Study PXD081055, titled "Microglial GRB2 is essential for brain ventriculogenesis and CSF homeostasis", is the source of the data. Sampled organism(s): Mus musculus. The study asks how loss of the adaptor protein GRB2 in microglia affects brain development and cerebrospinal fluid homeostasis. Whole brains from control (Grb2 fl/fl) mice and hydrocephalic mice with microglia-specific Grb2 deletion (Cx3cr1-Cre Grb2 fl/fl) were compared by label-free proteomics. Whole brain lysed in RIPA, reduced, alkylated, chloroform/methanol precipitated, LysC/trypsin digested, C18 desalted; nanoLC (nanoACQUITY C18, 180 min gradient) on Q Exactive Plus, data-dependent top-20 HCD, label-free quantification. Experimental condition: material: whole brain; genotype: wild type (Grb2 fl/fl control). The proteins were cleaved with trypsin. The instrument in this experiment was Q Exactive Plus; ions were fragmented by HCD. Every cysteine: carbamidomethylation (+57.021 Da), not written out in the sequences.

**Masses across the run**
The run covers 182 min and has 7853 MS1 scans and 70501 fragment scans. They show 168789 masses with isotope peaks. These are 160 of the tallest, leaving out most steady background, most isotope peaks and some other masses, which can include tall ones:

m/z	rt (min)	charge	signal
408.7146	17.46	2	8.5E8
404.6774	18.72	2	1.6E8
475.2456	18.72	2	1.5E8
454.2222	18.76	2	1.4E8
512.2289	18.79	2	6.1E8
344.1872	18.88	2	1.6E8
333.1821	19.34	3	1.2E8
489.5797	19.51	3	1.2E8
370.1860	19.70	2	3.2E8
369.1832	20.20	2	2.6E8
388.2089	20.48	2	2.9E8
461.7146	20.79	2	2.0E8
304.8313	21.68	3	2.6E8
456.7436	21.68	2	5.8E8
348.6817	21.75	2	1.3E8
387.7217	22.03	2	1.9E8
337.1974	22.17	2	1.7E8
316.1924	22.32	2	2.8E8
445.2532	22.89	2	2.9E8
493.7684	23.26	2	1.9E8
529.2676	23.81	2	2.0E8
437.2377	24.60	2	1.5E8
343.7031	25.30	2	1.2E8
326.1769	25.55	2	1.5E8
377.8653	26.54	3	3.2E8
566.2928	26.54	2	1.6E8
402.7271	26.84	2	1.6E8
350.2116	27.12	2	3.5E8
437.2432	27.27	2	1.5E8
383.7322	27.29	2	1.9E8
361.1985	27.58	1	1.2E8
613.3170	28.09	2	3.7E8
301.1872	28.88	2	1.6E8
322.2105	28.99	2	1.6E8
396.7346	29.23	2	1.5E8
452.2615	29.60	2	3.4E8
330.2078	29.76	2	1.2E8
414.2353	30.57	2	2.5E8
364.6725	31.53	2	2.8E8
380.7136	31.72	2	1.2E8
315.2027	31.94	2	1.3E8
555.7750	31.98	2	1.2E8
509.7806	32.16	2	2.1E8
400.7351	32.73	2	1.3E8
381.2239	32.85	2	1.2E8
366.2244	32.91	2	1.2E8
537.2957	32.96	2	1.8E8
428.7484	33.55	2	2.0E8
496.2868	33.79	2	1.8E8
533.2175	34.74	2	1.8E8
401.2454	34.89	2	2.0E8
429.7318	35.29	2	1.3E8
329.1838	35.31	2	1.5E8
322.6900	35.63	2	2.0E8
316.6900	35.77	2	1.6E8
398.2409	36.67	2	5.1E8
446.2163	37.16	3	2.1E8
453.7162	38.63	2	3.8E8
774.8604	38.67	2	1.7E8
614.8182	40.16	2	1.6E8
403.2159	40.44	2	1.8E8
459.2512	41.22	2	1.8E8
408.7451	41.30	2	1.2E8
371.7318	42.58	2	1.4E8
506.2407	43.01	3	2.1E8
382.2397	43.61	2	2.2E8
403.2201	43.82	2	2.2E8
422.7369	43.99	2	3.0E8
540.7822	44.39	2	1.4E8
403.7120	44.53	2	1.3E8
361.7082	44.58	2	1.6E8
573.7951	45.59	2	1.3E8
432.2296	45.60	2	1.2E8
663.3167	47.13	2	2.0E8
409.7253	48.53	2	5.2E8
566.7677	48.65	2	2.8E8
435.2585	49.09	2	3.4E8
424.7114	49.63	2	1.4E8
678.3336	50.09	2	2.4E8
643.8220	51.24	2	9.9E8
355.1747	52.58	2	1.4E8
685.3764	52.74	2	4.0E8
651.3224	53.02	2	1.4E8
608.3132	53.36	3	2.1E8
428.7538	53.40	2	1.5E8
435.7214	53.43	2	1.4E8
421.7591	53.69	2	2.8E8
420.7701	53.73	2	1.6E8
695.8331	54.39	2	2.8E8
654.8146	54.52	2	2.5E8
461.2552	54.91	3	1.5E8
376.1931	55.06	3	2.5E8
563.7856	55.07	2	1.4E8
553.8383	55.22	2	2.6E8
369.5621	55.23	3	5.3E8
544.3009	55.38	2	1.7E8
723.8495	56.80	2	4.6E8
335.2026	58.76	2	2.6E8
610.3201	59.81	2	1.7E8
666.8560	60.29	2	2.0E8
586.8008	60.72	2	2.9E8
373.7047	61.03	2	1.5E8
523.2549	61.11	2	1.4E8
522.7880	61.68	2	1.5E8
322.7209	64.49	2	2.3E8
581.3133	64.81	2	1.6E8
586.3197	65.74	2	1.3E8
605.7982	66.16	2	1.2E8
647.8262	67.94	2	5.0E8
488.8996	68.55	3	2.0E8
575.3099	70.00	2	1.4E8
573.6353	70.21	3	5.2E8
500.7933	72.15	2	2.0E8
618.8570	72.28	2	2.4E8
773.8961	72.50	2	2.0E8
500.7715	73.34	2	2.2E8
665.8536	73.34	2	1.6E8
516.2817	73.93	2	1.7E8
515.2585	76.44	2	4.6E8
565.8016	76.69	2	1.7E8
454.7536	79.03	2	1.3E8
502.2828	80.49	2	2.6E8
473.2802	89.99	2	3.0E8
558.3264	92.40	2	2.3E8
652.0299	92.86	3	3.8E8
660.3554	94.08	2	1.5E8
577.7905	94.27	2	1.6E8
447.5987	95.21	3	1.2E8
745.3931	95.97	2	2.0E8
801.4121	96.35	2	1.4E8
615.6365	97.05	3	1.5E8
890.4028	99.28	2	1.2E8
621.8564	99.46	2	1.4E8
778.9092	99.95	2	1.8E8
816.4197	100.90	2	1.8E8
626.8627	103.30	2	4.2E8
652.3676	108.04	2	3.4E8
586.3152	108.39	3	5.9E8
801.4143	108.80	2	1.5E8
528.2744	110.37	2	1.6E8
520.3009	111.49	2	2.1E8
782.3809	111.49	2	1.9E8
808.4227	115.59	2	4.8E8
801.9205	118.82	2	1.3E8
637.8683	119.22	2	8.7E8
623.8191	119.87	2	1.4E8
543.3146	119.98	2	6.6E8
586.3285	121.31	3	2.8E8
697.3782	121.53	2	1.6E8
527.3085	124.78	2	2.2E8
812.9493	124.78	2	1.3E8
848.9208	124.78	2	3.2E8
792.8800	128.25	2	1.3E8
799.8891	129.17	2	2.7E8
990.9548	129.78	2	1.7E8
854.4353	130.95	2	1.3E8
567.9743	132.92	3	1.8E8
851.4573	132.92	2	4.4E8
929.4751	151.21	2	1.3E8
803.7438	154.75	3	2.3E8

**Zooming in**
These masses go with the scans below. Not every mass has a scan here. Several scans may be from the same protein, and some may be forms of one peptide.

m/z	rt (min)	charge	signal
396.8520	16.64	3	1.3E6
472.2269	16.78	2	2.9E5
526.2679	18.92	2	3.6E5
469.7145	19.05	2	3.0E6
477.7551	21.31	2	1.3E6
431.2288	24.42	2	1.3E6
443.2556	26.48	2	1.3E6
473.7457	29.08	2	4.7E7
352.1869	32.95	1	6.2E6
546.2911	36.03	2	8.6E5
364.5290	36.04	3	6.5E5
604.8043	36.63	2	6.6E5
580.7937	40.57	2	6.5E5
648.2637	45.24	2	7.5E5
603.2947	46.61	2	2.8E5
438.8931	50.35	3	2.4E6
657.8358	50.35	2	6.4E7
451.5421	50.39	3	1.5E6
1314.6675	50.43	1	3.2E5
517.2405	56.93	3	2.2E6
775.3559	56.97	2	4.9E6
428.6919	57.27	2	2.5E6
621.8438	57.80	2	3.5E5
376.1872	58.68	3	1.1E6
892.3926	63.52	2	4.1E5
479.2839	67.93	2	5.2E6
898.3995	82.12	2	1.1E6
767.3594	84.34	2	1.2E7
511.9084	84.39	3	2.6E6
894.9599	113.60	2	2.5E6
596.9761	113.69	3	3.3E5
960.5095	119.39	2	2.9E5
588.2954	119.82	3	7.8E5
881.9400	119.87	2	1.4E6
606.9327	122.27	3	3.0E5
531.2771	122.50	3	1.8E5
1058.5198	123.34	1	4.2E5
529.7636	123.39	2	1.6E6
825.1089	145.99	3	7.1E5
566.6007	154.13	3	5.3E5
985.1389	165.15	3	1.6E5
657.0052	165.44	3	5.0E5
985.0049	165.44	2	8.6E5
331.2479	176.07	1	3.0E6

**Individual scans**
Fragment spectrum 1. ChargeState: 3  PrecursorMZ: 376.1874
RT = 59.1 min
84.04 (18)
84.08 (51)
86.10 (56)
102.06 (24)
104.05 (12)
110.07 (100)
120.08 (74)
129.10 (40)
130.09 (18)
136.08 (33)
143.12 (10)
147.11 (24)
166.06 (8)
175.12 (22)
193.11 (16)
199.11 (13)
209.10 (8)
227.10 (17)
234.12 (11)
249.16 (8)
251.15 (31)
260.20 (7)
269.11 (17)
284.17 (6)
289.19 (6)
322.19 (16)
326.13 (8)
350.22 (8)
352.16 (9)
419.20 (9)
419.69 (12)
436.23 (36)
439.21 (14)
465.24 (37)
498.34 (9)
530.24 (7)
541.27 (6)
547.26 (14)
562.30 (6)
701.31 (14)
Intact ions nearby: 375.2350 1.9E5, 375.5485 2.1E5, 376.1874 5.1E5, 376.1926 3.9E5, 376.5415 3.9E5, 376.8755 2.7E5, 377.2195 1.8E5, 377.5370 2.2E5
Annotation:
  147.11 y1 +K
  289.19 y3 +AA
  541.27 y5 +DH
  269.11 b2 +HM
  326.13 b3 +G
  439.21 b4 +L
  701.31 b6 +FD
  419.69 b7++ +H
  129.10 y1-H2O
  130.09 y1-NH3
  209.10 internal-HA
  84.08 Imm-K-NH3
  86.10 Imm-L/I
  104.05 Imm-M
  110.07 Imm-H
  120.08 Imm-F
Leading candidate: HMGLFDHAAK
Confidence: very strong
Other contenders: -
Source protein: Isocitrate dehydrogenase [NAD] subunit alpha, mitochondrial (Idh3a, Q9D6R2)

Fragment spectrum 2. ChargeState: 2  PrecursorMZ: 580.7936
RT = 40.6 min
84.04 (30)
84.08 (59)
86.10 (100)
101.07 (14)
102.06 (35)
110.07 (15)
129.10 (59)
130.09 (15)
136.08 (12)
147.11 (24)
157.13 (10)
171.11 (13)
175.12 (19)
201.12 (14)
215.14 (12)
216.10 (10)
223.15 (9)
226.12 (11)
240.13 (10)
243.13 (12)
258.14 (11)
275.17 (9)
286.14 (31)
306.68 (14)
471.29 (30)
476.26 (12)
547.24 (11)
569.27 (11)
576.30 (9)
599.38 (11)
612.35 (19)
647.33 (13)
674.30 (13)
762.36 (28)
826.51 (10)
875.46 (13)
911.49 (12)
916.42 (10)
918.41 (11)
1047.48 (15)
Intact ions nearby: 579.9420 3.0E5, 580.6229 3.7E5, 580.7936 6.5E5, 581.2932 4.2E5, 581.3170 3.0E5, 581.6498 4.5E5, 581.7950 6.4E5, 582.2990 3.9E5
Annotation:
  147.11 y1 +K
  275.17 y2 +Q
  576.30 y5 +ATE
  647.33 y6 +A
  762.36 y7 +D
  1047.48 y10 +GDI
  171.11 b2 +LG
  286.14 b3 +D
  129.10 y1-H2O
  130.09 y1-NH3
  258.14 a3
  84.04 Imm-E-H2O
  84.08 Imm-K-NH3
  86.10 Imm-L/I
  101.07 Imm-Q
  102.06 Imm-E
Leading candidate: LGDIDAATEQK
Confidence: very strong
Other contenders: -
Source protein: Oxysterol-binding protein-related protein 10 (Osbpl10, S4R1M9)
Probably mixed in: KAESEELEVQKPQVK [z=3] - y4 471.29, y5 599.38, b6 674.30, y7 826.51, b8 916.42

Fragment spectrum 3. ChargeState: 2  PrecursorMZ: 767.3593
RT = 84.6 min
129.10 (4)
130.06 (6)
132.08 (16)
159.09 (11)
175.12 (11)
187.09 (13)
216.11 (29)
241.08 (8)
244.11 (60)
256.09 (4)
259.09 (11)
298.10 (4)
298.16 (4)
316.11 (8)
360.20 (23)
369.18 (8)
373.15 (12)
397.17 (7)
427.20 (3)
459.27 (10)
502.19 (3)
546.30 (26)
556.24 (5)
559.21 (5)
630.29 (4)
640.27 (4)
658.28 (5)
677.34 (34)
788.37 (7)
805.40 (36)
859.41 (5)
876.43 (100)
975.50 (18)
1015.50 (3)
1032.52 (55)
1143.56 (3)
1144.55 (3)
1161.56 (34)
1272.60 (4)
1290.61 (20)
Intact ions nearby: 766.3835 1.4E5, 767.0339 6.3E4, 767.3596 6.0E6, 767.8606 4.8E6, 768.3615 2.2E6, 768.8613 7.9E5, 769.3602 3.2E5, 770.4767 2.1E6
Annotation:
  175.12 y1 +R
  360.20 y3 +GQ
  459.27 y4 +V
  546.30 y5 +S
  677.34 y6 +M
  805.40 y7 +Q
  876.43 y8 +A
  975.50 y9 +V
  1032.52 y10 +G
  1161.56 y11 +E
  1290.61 y12 +E
  244.11 b2 +GW
  373.15 b3 +E
  502.19 b4 +E
  559.21 b5 +G
  658.28 b6 +V
  788.37 y7-NH3
  859.41 y8-NH3
  1015.50 y10-NH3
  1143.56 y11-H2O
  1272.60 y12-H2O
  640.27 b6-H2O
  216.11 a2
  630.29 a6
  241.08 internal-EE-H2O
  259.09 internal-EE
  298.10 internal-EEG-H2O
  316.11 internal-EEG
  159.09 Imm-W
Leading candidate: GWEEGVAQMSVGQR
Confidence: very strong
Other contenders: -
Source protein: Peptidyl-prolyl cis-trans isomerase FKBP1A (Fkbp1a, P26883)

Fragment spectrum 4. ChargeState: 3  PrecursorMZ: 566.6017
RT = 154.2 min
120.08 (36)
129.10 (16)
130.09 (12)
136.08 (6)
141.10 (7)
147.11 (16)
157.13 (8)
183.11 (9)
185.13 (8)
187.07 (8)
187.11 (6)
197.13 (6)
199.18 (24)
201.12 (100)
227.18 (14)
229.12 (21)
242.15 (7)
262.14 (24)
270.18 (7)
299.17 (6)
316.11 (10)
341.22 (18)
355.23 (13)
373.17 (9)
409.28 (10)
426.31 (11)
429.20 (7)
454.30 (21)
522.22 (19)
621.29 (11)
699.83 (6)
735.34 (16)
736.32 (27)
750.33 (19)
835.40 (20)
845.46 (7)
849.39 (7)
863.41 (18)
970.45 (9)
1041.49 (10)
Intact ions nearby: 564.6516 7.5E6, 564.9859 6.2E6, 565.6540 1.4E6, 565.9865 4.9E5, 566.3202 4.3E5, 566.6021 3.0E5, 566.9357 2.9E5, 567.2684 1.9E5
Annotation:
  147.11 y1 +K
  262.14 y2 +D
  522.22 y4 +ME
  621.29 y5 +V
  736.32 y6 +D
  699.83 y12++
  735.34 y13++ +A
  229.12 b2 +DL
  750.33 b7
  863.41 b8 +L
  129.10 y1-H2O
  130.09 y1-NH3
  373.17 y3-H2O
  201.12 a2
  157.13 internal-LA-CO
  185.13 internal-LA
  187.07 internal-AD
Leading candidate: DLADELALVDVMEDK, carrying a sodium ion in place of a proton (+21.982 Da) at an undetermined site
Confidence: strong
Other contenders: -
Source protein: L-lactate dehydrogenase A chain (Ldha, P06151)

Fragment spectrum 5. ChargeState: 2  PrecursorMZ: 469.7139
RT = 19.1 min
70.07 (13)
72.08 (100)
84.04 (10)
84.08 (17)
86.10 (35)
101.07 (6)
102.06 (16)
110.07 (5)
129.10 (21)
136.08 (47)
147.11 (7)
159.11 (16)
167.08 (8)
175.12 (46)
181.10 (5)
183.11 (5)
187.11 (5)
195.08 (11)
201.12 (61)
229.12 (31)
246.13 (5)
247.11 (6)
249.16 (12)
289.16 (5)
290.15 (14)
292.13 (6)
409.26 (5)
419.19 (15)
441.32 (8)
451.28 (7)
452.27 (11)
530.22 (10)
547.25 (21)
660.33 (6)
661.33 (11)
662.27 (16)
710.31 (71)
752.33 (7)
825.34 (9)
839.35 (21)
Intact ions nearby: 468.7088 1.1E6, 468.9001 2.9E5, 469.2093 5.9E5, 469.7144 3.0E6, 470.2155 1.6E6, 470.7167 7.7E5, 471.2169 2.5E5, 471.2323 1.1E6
Annotation:
  175.12 y1 +R
  290.15 y2 +D
  419.19 y3 +E
  547.25 y4 +Q
  710.31 y5 +Y
  839.35 y6 +E
  229.12 b2 +VE
  530.22 y4-NH3
  201.12 a2
  292.13 internal-YQ
  72.08 Imm-V
  84.04 Imm-E-H2O
  101.07 Imm-Q
  102.06 Imm-E
  136.08 Imm-Y
Leading candidate: VEYQEDR
Confidence: very strong
Other contenders: -
Source protein: Adenylyl cyclase-associated protein 2 (Cap2, Q9CYT6)

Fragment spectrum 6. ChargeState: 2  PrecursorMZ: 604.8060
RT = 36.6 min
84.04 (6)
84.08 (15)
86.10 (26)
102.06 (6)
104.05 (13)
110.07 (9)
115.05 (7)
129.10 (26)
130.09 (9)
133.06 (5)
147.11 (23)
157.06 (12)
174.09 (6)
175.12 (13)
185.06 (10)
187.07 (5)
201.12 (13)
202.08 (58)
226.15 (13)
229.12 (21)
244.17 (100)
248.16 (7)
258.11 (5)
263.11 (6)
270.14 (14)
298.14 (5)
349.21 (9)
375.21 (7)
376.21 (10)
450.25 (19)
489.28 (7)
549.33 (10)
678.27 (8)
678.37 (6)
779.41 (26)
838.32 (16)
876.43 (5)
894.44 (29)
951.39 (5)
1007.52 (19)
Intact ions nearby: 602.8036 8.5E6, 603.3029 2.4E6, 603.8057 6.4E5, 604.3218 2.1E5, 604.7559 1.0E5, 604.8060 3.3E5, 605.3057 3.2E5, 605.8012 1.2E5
Annotation:
  147.11 y1 +K
  248.16 y2 +T
  349.21 y3 +T
  450.25 y4 +T
  549.33 y5 +V
  678.37 y6 +E
  779.41 y7 +T
  894.44 y8 +D
  1007.52 y9 +L
  202.08 b2 +SN
  129.10 y1-H2O
  130.09 y1-NH3
  876.43 y8-H2O
  185.06 b2-NH3
  298.14 b3-NH3
  174.09 a2
  201.12 internal-VT
  229.12 internal-LD
  84.04 Imm-E-H2O
  84.08 Imm-K-NH3
  86.10 Imm-L/I
  102.06 Imm-E
Leading candidate: SNLDTEVTTTK
Confidence: very strong
Other contenders: -
Source protein: Dual E2 ubiquitin-conjugating enzyme/E3 ubiquitin-protein ligase BIRC6 (Birc6, O88738)

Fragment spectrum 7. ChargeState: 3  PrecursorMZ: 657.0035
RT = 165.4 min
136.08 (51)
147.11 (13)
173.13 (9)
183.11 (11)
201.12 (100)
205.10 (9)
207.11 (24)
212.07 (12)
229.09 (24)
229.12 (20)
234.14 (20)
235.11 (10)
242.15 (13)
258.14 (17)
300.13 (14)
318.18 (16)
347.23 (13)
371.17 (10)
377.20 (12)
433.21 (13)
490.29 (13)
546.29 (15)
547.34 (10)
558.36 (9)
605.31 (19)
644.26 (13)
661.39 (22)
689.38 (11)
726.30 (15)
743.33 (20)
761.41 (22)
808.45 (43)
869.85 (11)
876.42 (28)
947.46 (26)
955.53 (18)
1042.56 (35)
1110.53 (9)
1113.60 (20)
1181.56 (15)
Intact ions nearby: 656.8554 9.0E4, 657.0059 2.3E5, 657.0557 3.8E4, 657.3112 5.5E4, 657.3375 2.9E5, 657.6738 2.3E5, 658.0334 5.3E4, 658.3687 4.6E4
Annotation:
  147.11 y1 +K
  234.14 y2 +S
  347.23 y3 +L
  547.34 y5 +SL
  661.39 y6 +N
  808.45 y7 +F
  955.53 y8 +F
  1042.56 y9 +S
  1113.60 y10 +A
  229.09 b2 +NN
  300.13 b3 +A
  371.17 b4 +A
  644.26 b7 +SEG
  743.33 b8 +V
  212.07 b2-NH3
  726.30 b8-NH3
Leading candidate: NNAASEGVLASFFNSLLSK
Confidence: very strong
Other contenders: -
Source protein: Cytoplasmic dynein 1 light intermediate chain 2 (Dync1li2, Q6PDL0)

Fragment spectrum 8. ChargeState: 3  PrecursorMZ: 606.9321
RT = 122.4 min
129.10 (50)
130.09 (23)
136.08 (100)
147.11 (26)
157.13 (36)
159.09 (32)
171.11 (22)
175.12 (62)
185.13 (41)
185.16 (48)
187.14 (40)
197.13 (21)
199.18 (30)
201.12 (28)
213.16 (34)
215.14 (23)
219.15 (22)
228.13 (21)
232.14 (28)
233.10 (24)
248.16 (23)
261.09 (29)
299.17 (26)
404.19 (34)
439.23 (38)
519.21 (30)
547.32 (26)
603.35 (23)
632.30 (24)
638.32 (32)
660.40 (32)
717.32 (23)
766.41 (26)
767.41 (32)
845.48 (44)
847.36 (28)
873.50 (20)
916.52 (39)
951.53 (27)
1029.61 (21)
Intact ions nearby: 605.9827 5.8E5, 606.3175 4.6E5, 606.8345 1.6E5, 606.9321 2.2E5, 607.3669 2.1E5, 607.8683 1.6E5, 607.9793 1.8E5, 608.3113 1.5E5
Annotation:
  175.12 y1 +R
  232.14 y2 +G
  404.19 y4 +GD
  519.21 y5 +D
  632.30 y6 +L
  228.13 b2 +LN
  136.08 Imm-Y
  159.09 Imm-W
Leading candidate: LNWAFEM(+15.99)YDLDGDGR via the M+1 peak
Confidence: strong
Other contenders: -
Source protein: Hippocalcin-like protein 4 (Hpcal4, Q8BGZ1)

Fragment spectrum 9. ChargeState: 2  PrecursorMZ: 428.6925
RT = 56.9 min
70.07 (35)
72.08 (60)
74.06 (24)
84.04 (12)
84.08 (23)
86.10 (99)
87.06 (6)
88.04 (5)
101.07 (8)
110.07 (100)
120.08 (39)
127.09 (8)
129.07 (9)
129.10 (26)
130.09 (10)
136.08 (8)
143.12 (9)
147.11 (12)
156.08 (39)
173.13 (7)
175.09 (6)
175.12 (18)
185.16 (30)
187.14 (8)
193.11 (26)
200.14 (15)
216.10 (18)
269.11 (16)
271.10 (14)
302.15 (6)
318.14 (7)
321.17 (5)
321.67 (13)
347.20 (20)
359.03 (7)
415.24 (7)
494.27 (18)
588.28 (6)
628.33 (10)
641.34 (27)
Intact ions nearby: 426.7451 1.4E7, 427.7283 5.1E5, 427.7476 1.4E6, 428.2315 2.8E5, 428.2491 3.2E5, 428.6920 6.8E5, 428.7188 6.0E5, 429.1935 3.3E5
Annotation: no assignments
Leading candidate: unknown

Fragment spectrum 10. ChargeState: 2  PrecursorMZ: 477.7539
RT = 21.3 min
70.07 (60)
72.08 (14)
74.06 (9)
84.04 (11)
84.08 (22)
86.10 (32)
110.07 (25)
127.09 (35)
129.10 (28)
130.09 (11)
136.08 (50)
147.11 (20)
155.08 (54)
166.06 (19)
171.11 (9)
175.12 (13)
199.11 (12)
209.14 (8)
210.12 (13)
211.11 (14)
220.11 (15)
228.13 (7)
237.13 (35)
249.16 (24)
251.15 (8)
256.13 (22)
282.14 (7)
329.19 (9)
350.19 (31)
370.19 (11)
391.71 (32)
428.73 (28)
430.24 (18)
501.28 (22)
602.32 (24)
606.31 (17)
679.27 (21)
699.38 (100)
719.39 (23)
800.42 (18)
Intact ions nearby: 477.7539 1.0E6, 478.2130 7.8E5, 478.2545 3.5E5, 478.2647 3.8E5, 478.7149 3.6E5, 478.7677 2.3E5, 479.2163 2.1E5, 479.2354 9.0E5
Annotation:
  175.12 y1 +R
  329.19 y3 +GP
  430.24 y4 +T
  501.28 y5 +A
  602.32 y6 +T
  699.38 y7 +P
  350.19 y7++
  800.42 y8 +T
  155.08 b2 +GP
  256.13 b3 +T
  391.71 y8-H2O++
  127.09 a2
  228.13 a3
  171.11 internal-PT-CO
  199.11 internal-PT
  70.07 Imm-P
  74.06 Imm-T
Leading candidate: GPTPTATGPR
Confidence: very strong
Other contenders: -
Source protein: MAP7 domain-containing protein 1 (Map7d1, A2AJI0)

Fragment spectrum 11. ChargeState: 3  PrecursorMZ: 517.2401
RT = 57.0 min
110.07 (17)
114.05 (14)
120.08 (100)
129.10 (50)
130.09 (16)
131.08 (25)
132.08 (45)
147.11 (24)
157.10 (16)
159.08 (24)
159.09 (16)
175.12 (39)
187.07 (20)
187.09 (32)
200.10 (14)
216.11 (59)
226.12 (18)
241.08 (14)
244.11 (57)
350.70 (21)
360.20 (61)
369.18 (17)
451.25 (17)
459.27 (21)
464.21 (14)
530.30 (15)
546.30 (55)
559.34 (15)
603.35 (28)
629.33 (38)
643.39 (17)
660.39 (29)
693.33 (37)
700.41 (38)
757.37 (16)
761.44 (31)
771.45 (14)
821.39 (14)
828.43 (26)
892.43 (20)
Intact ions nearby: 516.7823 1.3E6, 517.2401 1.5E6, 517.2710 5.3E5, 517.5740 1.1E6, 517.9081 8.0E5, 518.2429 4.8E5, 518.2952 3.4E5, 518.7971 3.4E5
Against scan 3, the neutral mass is about 15.99 Da heavier. Recurring here: that scan's b2, y1, y3, y4 and y5. Moved by the same mass: scan 3's y6 to 693.33, y7 to 821.39, y8 to 892.43.
Annotation:
  175.12 y1 +R
  360.20 y3 +GQ
  459.27 y4 +V
  546.30 y5 +S
  693.33 y6 +M(+15.99)
  821.39 y7 +Q
  892.43 y8 +A
  244.11 b2 +GW
  629.33 y6-CH4SO
  828.43 y8-CH4SO
  216.11 a2
  159.09 Imm-W
Leading candidate: GWEEGVAQM(+15.99)SVGQR
Confidence: very strong
Other contenders: -
Source protein: Peptidyl-prolyl cis-trans isomerase FKBP1A (Fkbp1a, P26883)

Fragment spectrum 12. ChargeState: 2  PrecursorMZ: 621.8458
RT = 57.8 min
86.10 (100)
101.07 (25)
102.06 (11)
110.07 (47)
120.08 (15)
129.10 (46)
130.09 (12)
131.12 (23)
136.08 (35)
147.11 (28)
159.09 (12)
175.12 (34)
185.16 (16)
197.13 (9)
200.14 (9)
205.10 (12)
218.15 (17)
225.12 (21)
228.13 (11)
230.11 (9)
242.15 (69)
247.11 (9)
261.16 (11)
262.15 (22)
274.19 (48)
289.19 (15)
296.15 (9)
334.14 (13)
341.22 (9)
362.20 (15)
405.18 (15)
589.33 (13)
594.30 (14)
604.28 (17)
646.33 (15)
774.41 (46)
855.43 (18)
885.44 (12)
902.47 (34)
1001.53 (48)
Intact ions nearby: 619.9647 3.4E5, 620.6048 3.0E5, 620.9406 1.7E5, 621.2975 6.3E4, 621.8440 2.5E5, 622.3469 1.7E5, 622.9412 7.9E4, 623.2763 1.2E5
Annotation:
  175.12 y1 +R
  274.19 y2 +V
  589.33 y5 +SID
  774.41 y7 +GQ
  902.47 y8 +Q
  1001.53 y9 +V
  242.15 b2 +LQ
  341.22 b3 +V
  885.44 y8-NH3
  225.12 b2-NH3
  200.14 internal-QV-CO
  228.13 internal-QV
  86.10 Imm-L/I
  101.07 Imm-Q
Leading candidate: LQVQGQSIDVR
Confidence: very strong
Other contenders: -
Source protein: Brain mitochondrial carrier protein 1 (Slc25a14, Q9Z2B2)

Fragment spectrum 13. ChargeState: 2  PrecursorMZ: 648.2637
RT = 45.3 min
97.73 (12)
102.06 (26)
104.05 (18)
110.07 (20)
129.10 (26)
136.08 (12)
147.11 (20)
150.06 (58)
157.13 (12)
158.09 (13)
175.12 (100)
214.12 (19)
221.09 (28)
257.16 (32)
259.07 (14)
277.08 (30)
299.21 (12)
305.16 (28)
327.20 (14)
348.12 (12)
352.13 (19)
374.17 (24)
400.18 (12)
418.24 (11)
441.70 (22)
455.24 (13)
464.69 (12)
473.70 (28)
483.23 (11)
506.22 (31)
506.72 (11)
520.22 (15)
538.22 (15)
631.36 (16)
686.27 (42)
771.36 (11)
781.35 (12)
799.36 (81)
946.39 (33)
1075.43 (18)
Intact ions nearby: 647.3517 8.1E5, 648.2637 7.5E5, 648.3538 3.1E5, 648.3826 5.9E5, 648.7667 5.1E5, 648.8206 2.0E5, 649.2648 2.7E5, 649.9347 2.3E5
Annotation:
  150.06 y1 +M
  221.09 y2 +A
  686.27 b7
  799.36 b8 +L
  400.18 b8++
  946.39 b9 +M(+15.99)
  473.70 b9++
  1075.43 b10 +E
  538.22 b10++
  781.35 b8-H2O
  464.69 b9-H2O++
  771.36 a8
  259.07 internal-M(+15.99)E-H2O
  277.08 internal-M(+15.99)E
  348.12 internal-M(+15.99)EA
  102.06 Imm-E
  104.05 Imm-M
  110.07 Imm-H
Leading candidate: ASSHSTDLM(+15.99)EAM
Confidence: moderate
Other contenders: -
Source protein: Isoform M1 of Pyruvate kinase PKM (Pkm, P52480-2), if the peptide is right

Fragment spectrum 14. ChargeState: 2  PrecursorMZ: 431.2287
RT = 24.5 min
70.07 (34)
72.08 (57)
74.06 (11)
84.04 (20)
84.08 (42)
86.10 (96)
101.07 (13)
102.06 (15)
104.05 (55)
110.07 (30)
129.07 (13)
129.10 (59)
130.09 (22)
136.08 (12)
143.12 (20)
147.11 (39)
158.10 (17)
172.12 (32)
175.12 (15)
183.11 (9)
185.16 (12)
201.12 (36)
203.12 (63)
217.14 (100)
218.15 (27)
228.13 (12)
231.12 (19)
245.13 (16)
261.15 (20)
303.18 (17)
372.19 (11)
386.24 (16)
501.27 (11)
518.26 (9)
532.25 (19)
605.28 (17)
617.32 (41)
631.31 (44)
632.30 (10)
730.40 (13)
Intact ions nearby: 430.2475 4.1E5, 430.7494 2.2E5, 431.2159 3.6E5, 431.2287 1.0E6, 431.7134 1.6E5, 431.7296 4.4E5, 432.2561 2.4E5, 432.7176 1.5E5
Annotation:
  147.11 y1 +K
  261.15 y2 +N
  518.26 y4 +QE
  617.32 y5 +V
  245.13 b2 +MI
  129.10 y1-H2O
  130.09 y1-NH3
  372.19 y3-H2O
  217.14 a2
  228.13 internal-VQ
  72.08 Imm-V
  84.04 Imm-E-H2O
  84.08 Imm-K-NH3
  86.10 Imm-L/I
  101.07 Imm-Q
  102.06 Imm-E
  104.05 Imm-M
Leading candidate: MIVQENK
Confidence: very strong
Other contenders: -
Source protein: Armadillo repeat-containing protein 6 (Armc6, Q8BNU0)

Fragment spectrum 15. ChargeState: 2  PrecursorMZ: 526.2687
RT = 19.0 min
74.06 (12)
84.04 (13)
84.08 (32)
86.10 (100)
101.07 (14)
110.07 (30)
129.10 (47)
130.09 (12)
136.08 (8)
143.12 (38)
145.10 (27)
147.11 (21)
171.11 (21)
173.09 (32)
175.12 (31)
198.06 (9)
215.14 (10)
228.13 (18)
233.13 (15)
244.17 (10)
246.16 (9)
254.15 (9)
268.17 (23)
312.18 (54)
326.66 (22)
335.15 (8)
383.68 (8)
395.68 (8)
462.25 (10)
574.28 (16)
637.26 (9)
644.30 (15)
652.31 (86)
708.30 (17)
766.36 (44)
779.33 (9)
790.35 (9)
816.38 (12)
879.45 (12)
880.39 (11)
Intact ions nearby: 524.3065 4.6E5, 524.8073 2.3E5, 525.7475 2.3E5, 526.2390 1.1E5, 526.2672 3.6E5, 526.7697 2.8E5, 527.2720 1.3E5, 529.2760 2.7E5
Annotation:
  175.12 y1 +R
  312.18 y2 +H
  652.31 y5 +PQD
  326.66 y5++
  766.36 y6 +N
  383.68 y6++
  879.45 y7 +I
  173.09 b2 +AT
  268.17 b3-H2O
  145.10 a2
  215.14 internal-TI
  228.13 internal-IN
  74.06 Imm-T
  84.04 Imm-Q-NH3
  86.10 Imm-L/I
  101.07 Imm-Q
  110.07 Imm-H
Leading candidate: ATINPQDHR
Confidence: very strong
Other contenders: -
Source protein: AMP deaminase 3 (Ampd3, O08739)

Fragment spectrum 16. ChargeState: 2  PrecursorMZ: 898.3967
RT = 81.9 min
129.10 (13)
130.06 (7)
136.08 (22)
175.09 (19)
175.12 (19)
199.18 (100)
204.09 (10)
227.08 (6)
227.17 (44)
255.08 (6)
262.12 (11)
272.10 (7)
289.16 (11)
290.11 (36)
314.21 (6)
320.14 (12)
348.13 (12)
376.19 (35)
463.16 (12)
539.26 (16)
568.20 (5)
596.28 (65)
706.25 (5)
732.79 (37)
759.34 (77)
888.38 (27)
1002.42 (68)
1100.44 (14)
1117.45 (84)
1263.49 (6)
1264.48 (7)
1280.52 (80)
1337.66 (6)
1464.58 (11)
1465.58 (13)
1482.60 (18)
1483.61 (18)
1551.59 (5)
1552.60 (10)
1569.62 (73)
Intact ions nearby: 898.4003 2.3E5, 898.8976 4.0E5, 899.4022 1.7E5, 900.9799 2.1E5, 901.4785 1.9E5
Annotation: no assignments
Leading candidate: no confident match

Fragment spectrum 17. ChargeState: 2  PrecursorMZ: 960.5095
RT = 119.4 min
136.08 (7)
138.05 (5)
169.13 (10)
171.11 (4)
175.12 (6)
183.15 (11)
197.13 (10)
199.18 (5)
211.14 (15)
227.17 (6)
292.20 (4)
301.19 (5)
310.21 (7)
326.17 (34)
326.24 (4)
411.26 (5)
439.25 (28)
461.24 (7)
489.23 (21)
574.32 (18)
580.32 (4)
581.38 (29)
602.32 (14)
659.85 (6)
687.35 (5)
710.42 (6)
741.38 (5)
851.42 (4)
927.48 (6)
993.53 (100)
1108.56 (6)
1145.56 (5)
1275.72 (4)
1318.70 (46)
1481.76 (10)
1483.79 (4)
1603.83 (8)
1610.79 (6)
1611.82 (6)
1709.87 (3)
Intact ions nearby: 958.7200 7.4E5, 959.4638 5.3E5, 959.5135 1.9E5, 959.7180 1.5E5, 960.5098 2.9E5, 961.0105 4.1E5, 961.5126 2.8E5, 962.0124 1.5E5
Annotation:
  175.12 y1 +R
  581.38 y5
  710.42 y6 +E
  993.53 y9 +PGE
  1108.56 y10 +D
  1318.70 y12 +PL
  659.85 y12++
  1481.76 y13 +Y
  741.38 y13++
  1610.79 y14 +E
  1709.87 y15 +V
  211.14 b2 +LP
  310.21 b3 +V
  439.25 b4 +E
  602.32 b5 +Y
  927.48 b8 +PLD
  292.20 b3-H2O
  183.15 a2
  411.26 a4
  574.32 a5
  169.13 internal-PV-CO
  197.13 internal-PV
  326.17 internal-PVE
  489.23 internal-PVEY
  136.08 Imm-Y
Leading candidate: LPVEYPLDPGEEPPIVR
Confidence: very strong
Other contenders: -
Source protein: FERM domain-containing protein 4A (Frmd4a, Q8BIE6)

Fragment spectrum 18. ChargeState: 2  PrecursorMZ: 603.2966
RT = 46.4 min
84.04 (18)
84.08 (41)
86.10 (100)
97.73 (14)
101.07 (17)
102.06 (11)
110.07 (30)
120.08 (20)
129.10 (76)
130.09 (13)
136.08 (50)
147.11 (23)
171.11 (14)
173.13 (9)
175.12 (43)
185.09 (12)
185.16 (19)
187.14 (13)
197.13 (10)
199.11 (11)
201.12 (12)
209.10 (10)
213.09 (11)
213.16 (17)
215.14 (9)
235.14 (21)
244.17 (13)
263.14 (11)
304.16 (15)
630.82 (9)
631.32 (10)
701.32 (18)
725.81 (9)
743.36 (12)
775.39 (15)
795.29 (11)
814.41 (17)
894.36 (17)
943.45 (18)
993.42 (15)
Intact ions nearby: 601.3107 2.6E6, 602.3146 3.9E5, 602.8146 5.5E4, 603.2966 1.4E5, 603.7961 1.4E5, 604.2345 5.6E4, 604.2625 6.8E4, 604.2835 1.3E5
Annotation:
  175.12 y1 +R
  304.16 y2 +E
  795.29 y6
  894.36 y7 +V
  993.42 y8 +V
  213.16 b2 +LV
  185.16 a2
  84.04 Imm-E-H2O
  86.10 Imm-L/I
  102.06 Imm-E
Leading candidate: LVVVDCESER
Confidence: very strong
Other contenders: -
Source protein: Glutamate receptor 1 (Gria1, P23818)

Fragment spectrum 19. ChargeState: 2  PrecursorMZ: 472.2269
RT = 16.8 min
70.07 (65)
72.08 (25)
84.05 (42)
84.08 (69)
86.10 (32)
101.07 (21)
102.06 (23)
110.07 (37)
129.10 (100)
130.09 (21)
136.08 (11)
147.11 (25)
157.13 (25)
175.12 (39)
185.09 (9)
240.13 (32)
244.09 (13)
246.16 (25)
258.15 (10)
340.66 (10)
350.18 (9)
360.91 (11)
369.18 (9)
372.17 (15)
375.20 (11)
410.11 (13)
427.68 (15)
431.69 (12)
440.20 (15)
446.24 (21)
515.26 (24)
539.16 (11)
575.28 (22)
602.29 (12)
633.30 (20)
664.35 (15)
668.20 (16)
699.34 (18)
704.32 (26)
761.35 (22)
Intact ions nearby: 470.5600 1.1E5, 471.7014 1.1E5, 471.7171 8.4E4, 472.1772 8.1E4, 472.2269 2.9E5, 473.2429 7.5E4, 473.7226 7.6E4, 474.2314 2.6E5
Annotation:
  175.12 y1 +R
  246.16 y2 +A
  375.20 y3 +E
  446.24 y4 +A
  575.28 y5 +E
  704.32 y6 +E
  240.13 b2 +(-17.03)-QK
  369.18 b3 +E
  84.05 a1
  84.08 Imm-K-NH3
  101.07 Imm-Q
  102.06 Imm-E
Leading candidate: (-17.03)-QKEEAEAR
Confidence: very strong
Other contenders: -
Source protein: MAP7 domain-containing protein 1 (Map7d1, A2AJI0)

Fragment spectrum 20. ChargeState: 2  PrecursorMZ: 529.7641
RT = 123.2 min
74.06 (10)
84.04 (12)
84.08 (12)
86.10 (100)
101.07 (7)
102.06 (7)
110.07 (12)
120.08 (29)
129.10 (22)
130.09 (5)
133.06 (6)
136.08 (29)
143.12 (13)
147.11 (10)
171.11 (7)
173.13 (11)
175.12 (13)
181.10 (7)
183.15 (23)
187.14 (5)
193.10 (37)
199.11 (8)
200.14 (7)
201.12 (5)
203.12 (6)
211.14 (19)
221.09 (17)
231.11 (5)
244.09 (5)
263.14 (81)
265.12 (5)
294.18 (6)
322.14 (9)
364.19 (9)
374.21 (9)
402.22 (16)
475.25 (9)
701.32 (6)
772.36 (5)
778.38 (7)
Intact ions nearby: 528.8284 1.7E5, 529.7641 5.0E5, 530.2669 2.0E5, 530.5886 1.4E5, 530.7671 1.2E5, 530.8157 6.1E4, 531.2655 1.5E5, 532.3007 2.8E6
Annotation:
  263.14 y2 +PF
  364.19 y3 +T
  221.09 b2 +GY
  322.14 b3 +T
  778.38 b7-H2O
  193.10 a2
  171.11 internal-TP-CO
  181.10 internal-TP-H2O
  183.15 internal-PI-CO
  199.11 internal-TP
  211.14 internal-PI
  265.12 internal-YT
  374.21 internal-PIY
  475.25 internal-YTPI
  74.06 Imm-T
  86.10 Imm-L/I
  120.08 Imm-F
  136.08 Imm-Y
Leading candidate: GYTPIYTPF
Confidence: strong
Other contenders: -
Source protein: Serine--tRNA ligase, cytoplasmic (Sars1, P26638)

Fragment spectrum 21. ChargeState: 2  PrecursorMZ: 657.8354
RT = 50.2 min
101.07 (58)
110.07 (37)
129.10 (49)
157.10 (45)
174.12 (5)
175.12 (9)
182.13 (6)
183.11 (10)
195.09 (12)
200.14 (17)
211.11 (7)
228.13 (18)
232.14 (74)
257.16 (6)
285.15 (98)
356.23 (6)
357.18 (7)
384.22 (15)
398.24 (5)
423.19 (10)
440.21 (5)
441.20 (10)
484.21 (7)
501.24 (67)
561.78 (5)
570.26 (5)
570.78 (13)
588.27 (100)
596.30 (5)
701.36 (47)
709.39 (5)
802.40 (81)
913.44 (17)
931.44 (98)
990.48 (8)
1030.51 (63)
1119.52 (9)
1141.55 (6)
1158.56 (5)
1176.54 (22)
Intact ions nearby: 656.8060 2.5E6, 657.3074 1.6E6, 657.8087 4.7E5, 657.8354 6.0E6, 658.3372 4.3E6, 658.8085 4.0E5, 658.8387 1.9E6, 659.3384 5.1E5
Annotation:
  175.12 y1 +R
  232.14 y2 +G
  501.24 y5 +PGD
  588.27 y6 +S
  701.36 y7 +I
  802.40 y8 +T
  931.44 y9 +E
  1030.51 y10 +V
  1158.56 y11 +Q
  157.10 b2 +GV
  285.15 b3 +Q
  384.22 b4 +V
  484.21 y5-NH3
  570.26 y6-H2O
  913.44 y9-H2O
  1141.55 y11-NH3
  570.78 y11-H2O++
  596.30 b6-H2O
  709.39 b7-H2O
  129.10 a2
  257.16 a3
  356.23 a4
  200.14 internal-VQ-CO
  228.13 internal-VQ
  357.18 internal-QVE
  101.07 Imm-Q
Leading candidate: GVQVETISPGDGR
Confidence: very strong
Other contenders: -
Source protein: Peptidyl-prolyl cis-trans isomerase FKBP1A (Fkbp1a, P26883)

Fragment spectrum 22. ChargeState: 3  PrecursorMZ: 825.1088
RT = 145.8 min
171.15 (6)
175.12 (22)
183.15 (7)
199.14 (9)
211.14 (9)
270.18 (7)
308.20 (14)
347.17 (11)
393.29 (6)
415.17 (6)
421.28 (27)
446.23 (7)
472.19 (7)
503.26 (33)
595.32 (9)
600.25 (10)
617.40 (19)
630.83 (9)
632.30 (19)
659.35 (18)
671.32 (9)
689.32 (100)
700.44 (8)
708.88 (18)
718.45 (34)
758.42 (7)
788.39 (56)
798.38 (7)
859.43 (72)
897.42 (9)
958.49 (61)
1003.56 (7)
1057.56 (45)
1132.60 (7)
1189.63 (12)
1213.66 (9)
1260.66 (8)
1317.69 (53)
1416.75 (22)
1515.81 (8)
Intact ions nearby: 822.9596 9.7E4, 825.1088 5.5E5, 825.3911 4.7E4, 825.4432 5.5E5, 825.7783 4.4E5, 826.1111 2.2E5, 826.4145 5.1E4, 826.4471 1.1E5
Annotation:
  175.12 y1 +R
  347.17 y3 +GD
  446.23 y4 +V
  503.26 y5 +G
  632.30 y6 +E
  689.32 y7 +G
  788.39 y8 +V
  859.43 y9 +A
  958.49 y10 +V
  1057.56 y11 +V
  1213.66 y13 +GV
  211.14 b2 +LP
  308.20 b3 +P
  421.28 b4 +L
  617.40 b6 +PV
  718.45 b7 +T
  1003.56 b10 +PGM
  1132.60 b11 +E
  1189.63 b12 +G
  1260.66 b13 +A
  1317.69 b14 +G
  1416.75 b15 +V
  1515.81 b16 +V
  671.32 y7-H2O
  700.44 b7-H2O
  183.15 a2
  393.29 a4
  171.15 internal-VV-CO
  199.14 internal-VV
  270.18 internal-VVA
  415.17 internal-PGME
  472.19 internal-PGMEG
Leading candidate: LPPLPVTPGMEGAGVVVAVGEGVGDR
Confidence: moderate
Other contenders: PLPLPVTPGMEGAGVVVAVGEGVGDR [very weak]
Two adjacent residues could be the other way round.
Source protein: Synaptic vesicle membrane protein VAT-1 homolog (Vat1, Q62465), if the peptide is right

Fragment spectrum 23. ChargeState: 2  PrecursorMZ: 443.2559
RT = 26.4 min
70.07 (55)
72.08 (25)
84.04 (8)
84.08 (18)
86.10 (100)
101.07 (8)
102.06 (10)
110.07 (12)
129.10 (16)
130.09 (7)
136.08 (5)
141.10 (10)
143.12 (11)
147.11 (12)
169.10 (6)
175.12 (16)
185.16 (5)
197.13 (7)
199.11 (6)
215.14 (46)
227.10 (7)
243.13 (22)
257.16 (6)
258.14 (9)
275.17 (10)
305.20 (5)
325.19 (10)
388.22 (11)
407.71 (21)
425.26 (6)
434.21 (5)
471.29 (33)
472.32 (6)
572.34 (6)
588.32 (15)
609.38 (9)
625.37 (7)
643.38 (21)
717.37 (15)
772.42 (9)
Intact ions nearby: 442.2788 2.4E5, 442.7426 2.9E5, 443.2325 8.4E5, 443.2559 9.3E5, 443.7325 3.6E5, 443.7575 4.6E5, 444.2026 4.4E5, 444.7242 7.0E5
Annotation:
  147.11 y1 +K
  275.17 y2 +Q
  471.29 y4 +PV
  572.34 y5 +T
  643.38 y6 +A
  772.42 y7 +E
  243.13 b2 +LE
  129.10 y1-H2O
  130.09 y1-NH3
  257.16 y2-H2O
  258.14 y2-NH3
  625.37 y6-H2O
  215.14 a2
  197.13 internal-PV
  199.11 internal-TP
  325.19 internal-PVQ
  70.07 Imm-P
  72.08 Imm-V
  84.04 Imm-E-H2O
  84.08 Imm-K-NH3
  86.10 Imm-L/I
  101.07 Imm-Q
  102.06 Imm-E
Leading candidate: LEATPVQK
Confidence: very strong
Other contenders: -
Source protein: MAP7 domain-containing protein 1 (Map7d1, A2AJI0)

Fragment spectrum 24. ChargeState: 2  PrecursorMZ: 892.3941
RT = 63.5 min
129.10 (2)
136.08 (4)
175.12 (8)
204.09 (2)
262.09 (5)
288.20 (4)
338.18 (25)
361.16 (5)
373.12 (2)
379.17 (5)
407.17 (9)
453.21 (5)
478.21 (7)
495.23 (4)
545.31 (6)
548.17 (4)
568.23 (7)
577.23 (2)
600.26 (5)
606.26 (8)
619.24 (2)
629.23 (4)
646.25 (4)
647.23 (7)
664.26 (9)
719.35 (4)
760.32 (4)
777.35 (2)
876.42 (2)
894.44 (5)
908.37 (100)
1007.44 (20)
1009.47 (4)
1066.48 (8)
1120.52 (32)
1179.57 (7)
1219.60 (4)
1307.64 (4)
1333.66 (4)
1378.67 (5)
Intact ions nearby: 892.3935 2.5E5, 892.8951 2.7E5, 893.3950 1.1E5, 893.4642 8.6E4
Annotation:
  175.12 y1 +R
  338.18 y2 +Y
  453.21 y3 +D
  568.23 y4 +D
  908.37 y7 +PQD
  1007.44 y8 +V
  1120.52 y9 +L
  1219.60 y10 +V
  1333.66 y11 +N
  664.26 b6
  777.35 b7 +L
  876.42 b8 +V
  548.17 b5-NH3
  600.26 b6-CH4SO
  646.25 b6-H2O
  647.23 b6-NH3
  760.32 b7-NH3
  262.09 internal-M(+15.99)N
  136.08 Imm-Y
Leading candidate: SSEM(+15.99)NVLVPQDDDYR
Confidence: very strong
Other contenders: -
Source protein: Adenylyl cyclase-associated protein 2 (Cap2, Q9CYT6)

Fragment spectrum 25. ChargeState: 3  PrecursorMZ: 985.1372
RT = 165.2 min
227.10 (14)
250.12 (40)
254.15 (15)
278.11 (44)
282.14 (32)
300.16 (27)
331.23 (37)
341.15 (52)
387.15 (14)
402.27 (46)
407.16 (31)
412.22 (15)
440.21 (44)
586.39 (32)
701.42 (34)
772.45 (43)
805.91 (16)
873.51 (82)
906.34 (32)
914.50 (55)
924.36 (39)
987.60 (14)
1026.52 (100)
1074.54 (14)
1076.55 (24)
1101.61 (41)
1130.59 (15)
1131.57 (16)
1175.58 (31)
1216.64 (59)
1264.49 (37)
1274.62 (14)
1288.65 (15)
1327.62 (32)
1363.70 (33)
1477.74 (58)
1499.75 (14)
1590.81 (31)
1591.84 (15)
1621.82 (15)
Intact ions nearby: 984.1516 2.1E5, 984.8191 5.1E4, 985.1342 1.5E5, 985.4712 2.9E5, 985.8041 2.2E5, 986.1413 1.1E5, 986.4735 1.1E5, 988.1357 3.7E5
Annotation:
  331.23 y3 +ALK
  402.27 y4 +A
  586.39 y6 +AL
  701.42 y7 +D
  772.45 y8 +A
  873.51 y9 +T
  1101.61 y11 +DL
  1216.64 y12 +D
  1363.70 y13 +F
  1477.74 y14 +N
  1590.81 y15 +L
  1026.52 y19++
  1327.62 y25++
  300.16 b3 +EAV
  1264.49 b12
  1175.58 y22-NH3++
  282.14 b3-H2O
  387.15 internal-VGDD
Leading candidate: EAVGDDESVPENVLNFDDLTADALAALK and a sodium ion in place of a proton (+21.982 Da), position not fixed by the fragments
Confidence: strong
Other contenders: -
Source protein: Serine--tRNA ligase, cytoplasmic (Sars1, P26638)

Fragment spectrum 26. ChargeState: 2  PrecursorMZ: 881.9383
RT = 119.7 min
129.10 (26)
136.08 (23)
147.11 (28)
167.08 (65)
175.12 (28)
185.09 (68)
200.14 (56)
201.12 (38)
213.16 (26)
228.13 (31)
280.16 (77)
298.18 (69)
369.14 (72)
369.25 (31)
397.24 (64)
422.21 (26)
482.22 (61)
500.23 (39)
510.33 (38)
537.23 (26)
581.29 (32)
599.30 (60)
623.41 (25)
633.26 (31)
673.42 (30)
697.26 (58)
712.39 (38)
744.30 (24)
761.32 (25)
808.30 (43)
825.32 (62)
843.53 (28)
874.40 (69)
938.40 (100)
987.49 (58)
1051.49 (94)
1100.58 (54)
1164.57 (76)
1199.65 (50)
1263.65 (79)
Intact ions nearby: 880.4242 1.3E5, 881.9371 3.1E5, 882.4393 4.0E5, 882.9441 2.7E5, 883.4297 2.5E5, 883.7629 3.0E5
Annotation:
  147.11 y1 +K
  422.21 y3 +M(+15.99)Q
  537.23 y4 +D
  697.26 y5 +C
  825.32 y6 +Q
  938.40 y7 +L
  1051.49 y8 +L
  1164.57 y9 +L
  1263.65 y10 +V
  500.23 b5
  599.30 b6 +V
  712.39 b7 +L
  129.10 y1-H2O
  633.26 y5-CH4SO
  808.30 y6-NH3
  874.40 y7-CH4SO
  987.49 y8-CH4SO
  1100.58 y9-CH4SO
  1199.65 y10-CH4SO
  369.14 b4-H2O
  482.22 b5-H2O
  581.29 b6-H2O
  167.08 internal-PS-H2O
  185.09 internal-PS
  201.12 internal-SI
  213.16 internal-IV
  280.16 internal-PSI-H2O
  298.18 internal-PSI
  397.24 internal-PSIV
  623.41 internal-PSIVLL
Leading candidate: SDPSIVLLLQCDM(+15.99)QK
Confidence: very strong
Other contenders: -
Source protein: Hippocalcin-like protein 4 (Hpcal4, Q8BGZ1)

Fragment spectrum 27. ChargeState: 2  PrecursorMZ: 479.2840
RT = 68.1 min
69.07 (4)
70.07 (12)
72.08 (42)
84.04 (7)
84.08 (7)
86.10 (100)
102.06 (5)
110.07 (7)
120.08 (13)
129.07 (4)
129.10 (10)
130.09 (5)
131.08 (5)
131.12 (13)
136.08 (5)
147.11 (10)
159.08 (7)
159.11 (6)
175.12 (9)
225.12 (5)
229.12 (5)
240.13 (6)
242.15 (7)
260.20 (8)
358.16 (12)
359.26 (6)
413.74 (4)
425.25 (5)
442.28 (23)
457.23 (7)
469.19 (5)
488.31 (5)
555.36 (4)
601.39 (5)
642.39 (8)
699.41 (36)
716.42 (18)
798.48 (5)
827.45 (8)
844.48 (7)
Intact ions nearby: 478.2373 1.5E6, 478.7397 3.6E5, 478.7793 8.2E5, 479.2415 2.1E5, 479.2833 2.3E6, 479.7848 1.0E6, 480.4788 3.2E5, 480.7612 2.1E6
Annotation:
  147.11 y1 +K
  260.20 y2 +L
  359.26 y3 +V
  488.31 y4 +E
  601.39 y5 +I
  716.42 y6 +D
  844.48 y7 +Q
  242.15 b2 +IQ
  129.10 y1-H2O
  130.09 y1-NH3
  827.45 y7-NH3
  413.74 y7-H2O++
  225.12 b2-NH3
  229.12 internal-DI
  358.16 internal-DIE
  457.23 internal-DIEV
  72.08 Imm-V
  84.04 Imm-E-H2O
  84.08 Imm-K-NH3
  86.10 Imm-L/I
  102.06 Imm-E
Leading candidate: IQDIEVLK
Confidence: very strong
Other contenders: -
Source protein: Leucine-rich glioma-inactivated protein 1 (Lgi1, Q9JIA1)

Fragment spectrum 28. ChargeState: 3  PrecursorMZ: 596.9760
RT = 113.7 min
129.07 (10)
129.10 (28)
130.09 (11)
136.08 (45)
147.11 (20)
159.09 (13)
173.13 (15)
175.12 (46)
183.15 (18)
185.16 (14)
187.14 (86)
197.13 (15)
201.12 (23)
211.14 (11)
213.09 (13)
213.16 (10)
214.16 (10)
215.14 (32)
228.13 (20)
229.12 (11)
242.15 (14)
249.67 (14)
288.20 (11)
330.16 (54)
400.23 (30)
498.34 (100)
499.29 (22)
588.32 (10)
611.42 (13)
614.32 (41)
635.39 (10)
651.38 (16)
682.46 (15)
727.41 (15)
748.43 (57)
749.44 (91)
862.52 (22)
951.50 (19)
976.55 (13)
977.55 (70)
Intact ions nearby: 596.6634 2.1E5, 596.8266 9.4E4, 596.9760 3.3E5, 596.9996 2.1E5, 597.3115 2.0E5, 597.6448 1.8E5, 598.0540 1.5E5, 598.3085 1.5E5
Annotation:
  175.12 y1 +R
  400.23 y4 +GPA
  499.29 y5 +V
  614.32 y6 +D
  727.41 y7 +L
  228.13 b2 +VQ
  330.16 internal-TLD
  136.08 Imm-Y
Leading candidate: VQYTLPDGSTLDVGPAR
Confidence: strong
Other contenders: -
Source protein: Beta-centractin (Actr1b, Q8R5C5)

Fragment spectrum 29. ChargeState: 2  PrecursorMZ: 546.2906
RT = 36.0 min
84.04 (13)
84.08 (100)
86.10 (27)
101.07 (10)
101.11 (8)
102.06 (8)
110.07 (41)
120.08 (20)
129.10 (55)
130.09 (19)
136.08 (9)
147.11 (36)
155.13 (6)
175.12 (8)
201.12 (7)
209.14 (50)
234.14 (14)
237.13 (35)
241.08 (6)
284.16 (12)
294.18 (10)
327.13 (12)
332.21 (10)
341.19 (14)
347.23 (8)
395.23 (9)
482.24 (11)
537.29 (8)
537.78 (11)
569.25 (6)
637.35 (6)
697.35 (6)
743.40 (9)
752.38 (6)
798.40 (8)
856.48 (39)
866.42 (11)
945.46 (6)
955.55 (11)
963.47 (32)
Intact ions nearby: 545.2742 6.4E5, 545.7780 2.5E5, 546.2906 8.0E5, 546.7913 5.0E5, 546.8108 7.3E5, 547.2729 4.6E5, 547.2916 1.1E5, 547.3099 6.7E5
Annotation:
  147.11 y1 +K
  294.18 y2 +F
  395.23 y3 +T
  637.35 y5 +IE
  752.38 y6 +D
  866.42 y7 +N
  963.47 y8 +P
  482.24 y8++
  697.35 b6
  798.40 b7 +T
  945.46 b8 +F
  129.10 y1-H2O
  130.09 y1-NH3
  101.11 a1
  537.29 parent-H2O++
  537.78 parent-NH3++
  327.13 internal-PND
  569.25 internal-PNDIE
  84.04 Imm-E-H2O
  84.08 Imm-K-NH3
  86.10 Imm-L/I
  102.06 Imm-E
  120.08 Imm-F
Leading candidate: KPNDIETFK
Confidence: very strong
Other contenders: -
Source protein: Leucine-rich glioma-inactivated protein 1 (Lgi1, Q9JIA1)

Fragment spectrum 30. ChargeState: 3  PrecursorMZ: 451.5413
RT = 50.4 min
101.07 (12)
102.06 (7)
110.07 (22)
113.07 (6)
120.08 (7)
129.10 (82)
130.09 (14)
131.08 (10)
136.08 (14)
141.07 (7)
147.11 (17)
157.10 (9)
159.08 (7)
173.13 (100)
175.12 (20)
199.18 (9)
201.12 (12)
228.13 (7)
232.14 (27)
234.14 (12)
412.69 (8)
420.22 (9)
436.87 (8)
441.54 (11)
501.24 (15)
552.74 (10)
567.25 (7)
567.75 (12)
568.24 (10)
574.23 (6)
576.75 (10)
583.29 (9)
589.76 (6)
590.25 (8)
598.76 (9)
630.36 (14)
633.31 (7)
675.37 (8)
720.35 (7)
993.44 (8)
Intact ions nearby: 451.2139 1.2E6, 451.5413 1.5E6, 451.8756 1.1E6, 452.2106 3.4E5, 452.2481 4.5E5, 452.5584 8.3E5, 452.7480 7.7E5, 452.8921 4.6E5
Annotation:
  175.12 y1 +R
  232.14 y2 +G
  501.24 y5 +PGD
  598.76 y11++
  157.10 b2 +GV
  589.76 y11-H2O++
  590.25 y11-NH3++
  129.10 a2
  101.07 Imm-Q
Leading candidate: GVQVETISPGDGR and a calcium ion in place of two protons (+37.947 Da), position not fixed by the fragments
Confidence: weak
Other contenders: -
Source protein: Peptidyl-prolyl cis-trans isomerase FKBP1A (Fkbp1a, P26883), if the peptide is right

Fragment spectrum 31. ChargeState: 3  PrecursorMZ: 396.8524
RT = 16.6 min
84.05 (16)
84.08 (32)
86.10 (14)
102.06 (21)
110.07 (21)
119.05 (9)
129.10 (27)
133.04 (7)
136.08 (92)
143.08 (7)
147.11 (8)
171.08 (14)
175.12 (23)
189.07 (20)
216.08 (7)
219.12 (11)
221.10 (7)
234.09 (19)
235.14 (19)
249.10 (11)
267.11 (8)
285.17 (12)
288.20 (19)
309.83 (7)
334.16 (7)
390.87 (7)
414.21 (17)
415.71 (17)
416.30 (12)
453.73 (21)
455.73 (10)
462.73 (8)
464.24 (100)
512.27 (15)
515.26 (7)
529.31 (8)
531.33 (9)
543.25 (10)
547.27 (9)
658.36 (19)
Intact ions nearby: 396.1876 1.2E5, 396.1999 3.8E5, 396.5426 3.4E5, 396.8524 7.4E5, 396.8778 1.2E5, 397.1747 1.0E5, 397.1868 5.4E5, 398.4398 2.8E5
Annotation:
  175.12 y1 +R
  415.71 y7++
  464.24 y8++ +P
  309.83 y8+++
  455.73 y8-NH3++
  133.04 a1
  234.09 a2
  84.05 Imm-E-H2O
  102.06 Imm-E
Leading candidate: CTPSGERPER
Confidence: strong
Other contenders: -
Source protein: MAP7 domain-containing protein 1 (Map7d1, A2AJI0)

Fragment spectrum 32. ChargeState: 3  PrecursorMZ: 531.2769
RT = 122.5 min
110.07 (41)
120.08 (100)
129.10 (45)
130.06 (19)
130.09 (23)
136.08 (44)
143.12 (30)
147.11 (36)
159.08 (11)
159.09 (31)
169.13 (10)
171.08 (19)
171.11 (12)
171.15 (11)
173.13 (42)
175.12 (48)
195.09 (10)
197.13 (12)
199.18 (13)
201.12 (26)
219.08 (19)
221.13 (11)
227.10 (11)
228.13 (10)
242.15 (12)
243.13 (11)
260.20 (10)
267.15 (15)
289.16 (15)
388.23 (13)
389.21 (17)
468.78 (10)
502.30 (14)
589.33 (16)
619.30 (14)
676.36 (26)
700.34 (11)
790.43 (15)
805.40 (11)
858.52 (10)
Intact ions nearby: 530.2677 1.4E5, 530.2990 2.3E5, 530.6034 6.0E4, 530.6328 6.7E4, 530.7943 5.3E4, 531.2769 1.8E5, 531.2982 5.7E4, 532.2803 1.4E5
Annotation:
  175.12 y1 +R
  389.21 y3 +VD
  502.30 y4 +I
  589.33 y5 +S
  676.36 y6 +S
  805.40 y7 +E
  201.12 b2 +SL
  173.13 a2
  159.09 Imm-W
Leading candidate: SLQLSAWESSIVDR via the M+1 peak
Confidence: very strong
Other contenders: -
Source protein: MAP7 domain-containing protein 1 (Map7d1, A2AJI0)

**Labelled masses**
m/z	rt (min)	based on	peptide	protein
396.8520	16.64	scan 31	CTPSGERPER	Map7d1
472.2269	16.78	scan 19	(-17.03)-QKEEAEAR	Map7d1
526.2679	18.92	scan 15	ATINPQDHR	Ampd3
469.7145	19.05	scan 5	VEYQEDR	Cap2
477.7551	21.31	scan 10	GPTPTATGPR	Map7d1
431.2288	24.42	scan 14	MIVQENK	Armc6
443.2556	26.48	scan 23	LEATPVQK	Map7d1
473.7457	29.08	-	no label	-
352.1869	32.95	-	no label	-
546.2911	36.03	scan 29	KPNDIETFK	Lgi1
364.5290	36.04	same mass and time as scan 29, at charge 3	KPNDIETFK	Lgi1
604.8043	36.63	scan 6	SNLDTEVTTTK	Birc6
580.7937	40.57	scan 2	LGDIDAATEQK	Osbpl10
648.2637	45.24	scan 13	ASSHSTDLM(+15.99)EAM (uncertain)	Pkm, if the peptide is right
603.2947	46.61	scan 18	LVVVDCESER	Gria1
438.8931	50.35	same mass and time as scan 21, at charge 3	GVQVETISPGDGR	Fkbp1a
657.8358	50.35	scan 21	GVQVETISPGDGR	Fkbp1a
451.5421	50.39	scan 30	GVQVETISPGDGR and a calcium ion in place of two protons (+37.947 Da), position not fixed by the fragments (only a guess)	Fkbp1a, if the peptide is right
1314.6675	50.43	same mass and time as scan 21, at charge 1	GVQVETISPGDGR	Fkbp1a
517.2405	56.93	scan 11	GWEEGVAQM(+15.99)SVGQR	Fkbp1a
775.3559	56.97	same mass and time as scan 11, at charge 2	GWEEGVAQM(+15.99)SVGQR	Fkbp1a
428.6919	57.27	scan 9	no label	-
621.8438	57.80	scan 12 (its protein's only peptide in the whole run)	LQVQGQSIDVR	Slc25a14 (rests on one peptide)
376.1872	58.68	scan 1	HMGLFDHAAK	Idh3a
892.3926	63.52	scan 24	SSEM(+15.99)NVLVPQDDDYR	Cap2
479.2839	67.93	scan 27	IQDIEVLK	Lgi1
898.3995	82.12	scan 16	no label	-
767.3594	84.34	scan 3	GWEEGVAQMSVGQR	Fkbp1a
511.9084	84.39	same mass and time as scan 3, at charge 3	GWEEGVAQMSVGQR	Fkbp1a
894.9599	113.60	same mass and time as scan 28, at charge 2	VQYTLPDGSTLDVGPAR	Actr1b
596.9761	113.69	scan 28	VQYTLPDGSTLDVGPAR	Actr1b
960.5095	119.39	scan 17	LPVEYPLDPGEEPPIVR	Frmd4a
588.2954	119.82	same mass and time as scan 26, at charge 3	SDPSIVLLLQCDM(+15.99)QK	Hpcal4
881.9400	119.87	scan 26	SDPSIVLLLQCDM(+15.99)QK	Hpcal4
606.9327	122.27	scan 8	LNWAFEM(+15.99)YDLDGDGR via the M+1 peak	Hpcal4
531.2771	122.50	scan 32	SLQLSAWESSIVDR via the M+1 peak	Map7d1
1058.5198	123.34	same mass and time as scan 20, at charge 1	GYTPIYTPF	Sars1
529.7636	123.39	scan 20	GYTPIYTPF	Sars1
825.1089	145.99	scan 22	LPPLPVTPGMEGAGVVVAVGEGVGDR (uncertain)	Vat1, if the peptide is right
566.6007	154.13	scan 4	DLADELALVDVMEDK, carrying a sodium ion in place of a proton (+21.982 Da) at an undetermined site	Ldha
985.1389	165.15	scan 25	EAVGDDESVPENVLNFDDLTADALAALK, carrying a sodium ion in place of a proton (+21.982 Da) at an undetermined site	Sars1
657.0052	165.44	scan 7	NNAASEGVLASFFNSLLSK	Dync1li2
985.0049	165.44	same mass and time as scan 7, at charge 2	NNAASEGVLASFFNSLLSK	Dync1li2
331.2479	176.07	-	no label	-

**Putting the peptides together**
- Scans 3, 11 and 21: 2 peptides of Peptidyl-prolyl cis-trans isomerase FKBP1A (Fkbp1a, P26883). These scans cover residues 2-14 and 59-72 of its 108 residues. Scan 30 may belong here too.
- Scans 5 and 24: 2 peptides of Adenylyl cyclase-associated protein 2 (Cap2, Q9CYT6). These scans cover residues 333-339 and 436-450 of its 476 residues.
- Scans 8 and 26: 2 peptides of Hippocalcin-like protein 4 (Hpcal4, Q8BGZ1). These scans cover residues 101-115 and 177-191 of its 191 residues.
- Scans 10, 19, 23, 31 and 32: 5 peptides of MAP7 domain-containing protein 1 (Map7d1, A2AJI0). These scans cover residues 97-106, 288-301, 384-393, 409-416 and 681-688 of its 846 residues.
- Scans 20 and 25: 2 peptides of Serine--tRNA ligase, cytoplasmic (Sars1, P26638). These scans cover residues 72-99 and 219-227 of its 512 residues.
- Scans 27 and 29: 2 peptides of Leucine-rich glioma-inactivated protein 1 (Lgi1, Q9JIA1). These scans cover residues 321-328 and 331-339 of its 557 residues.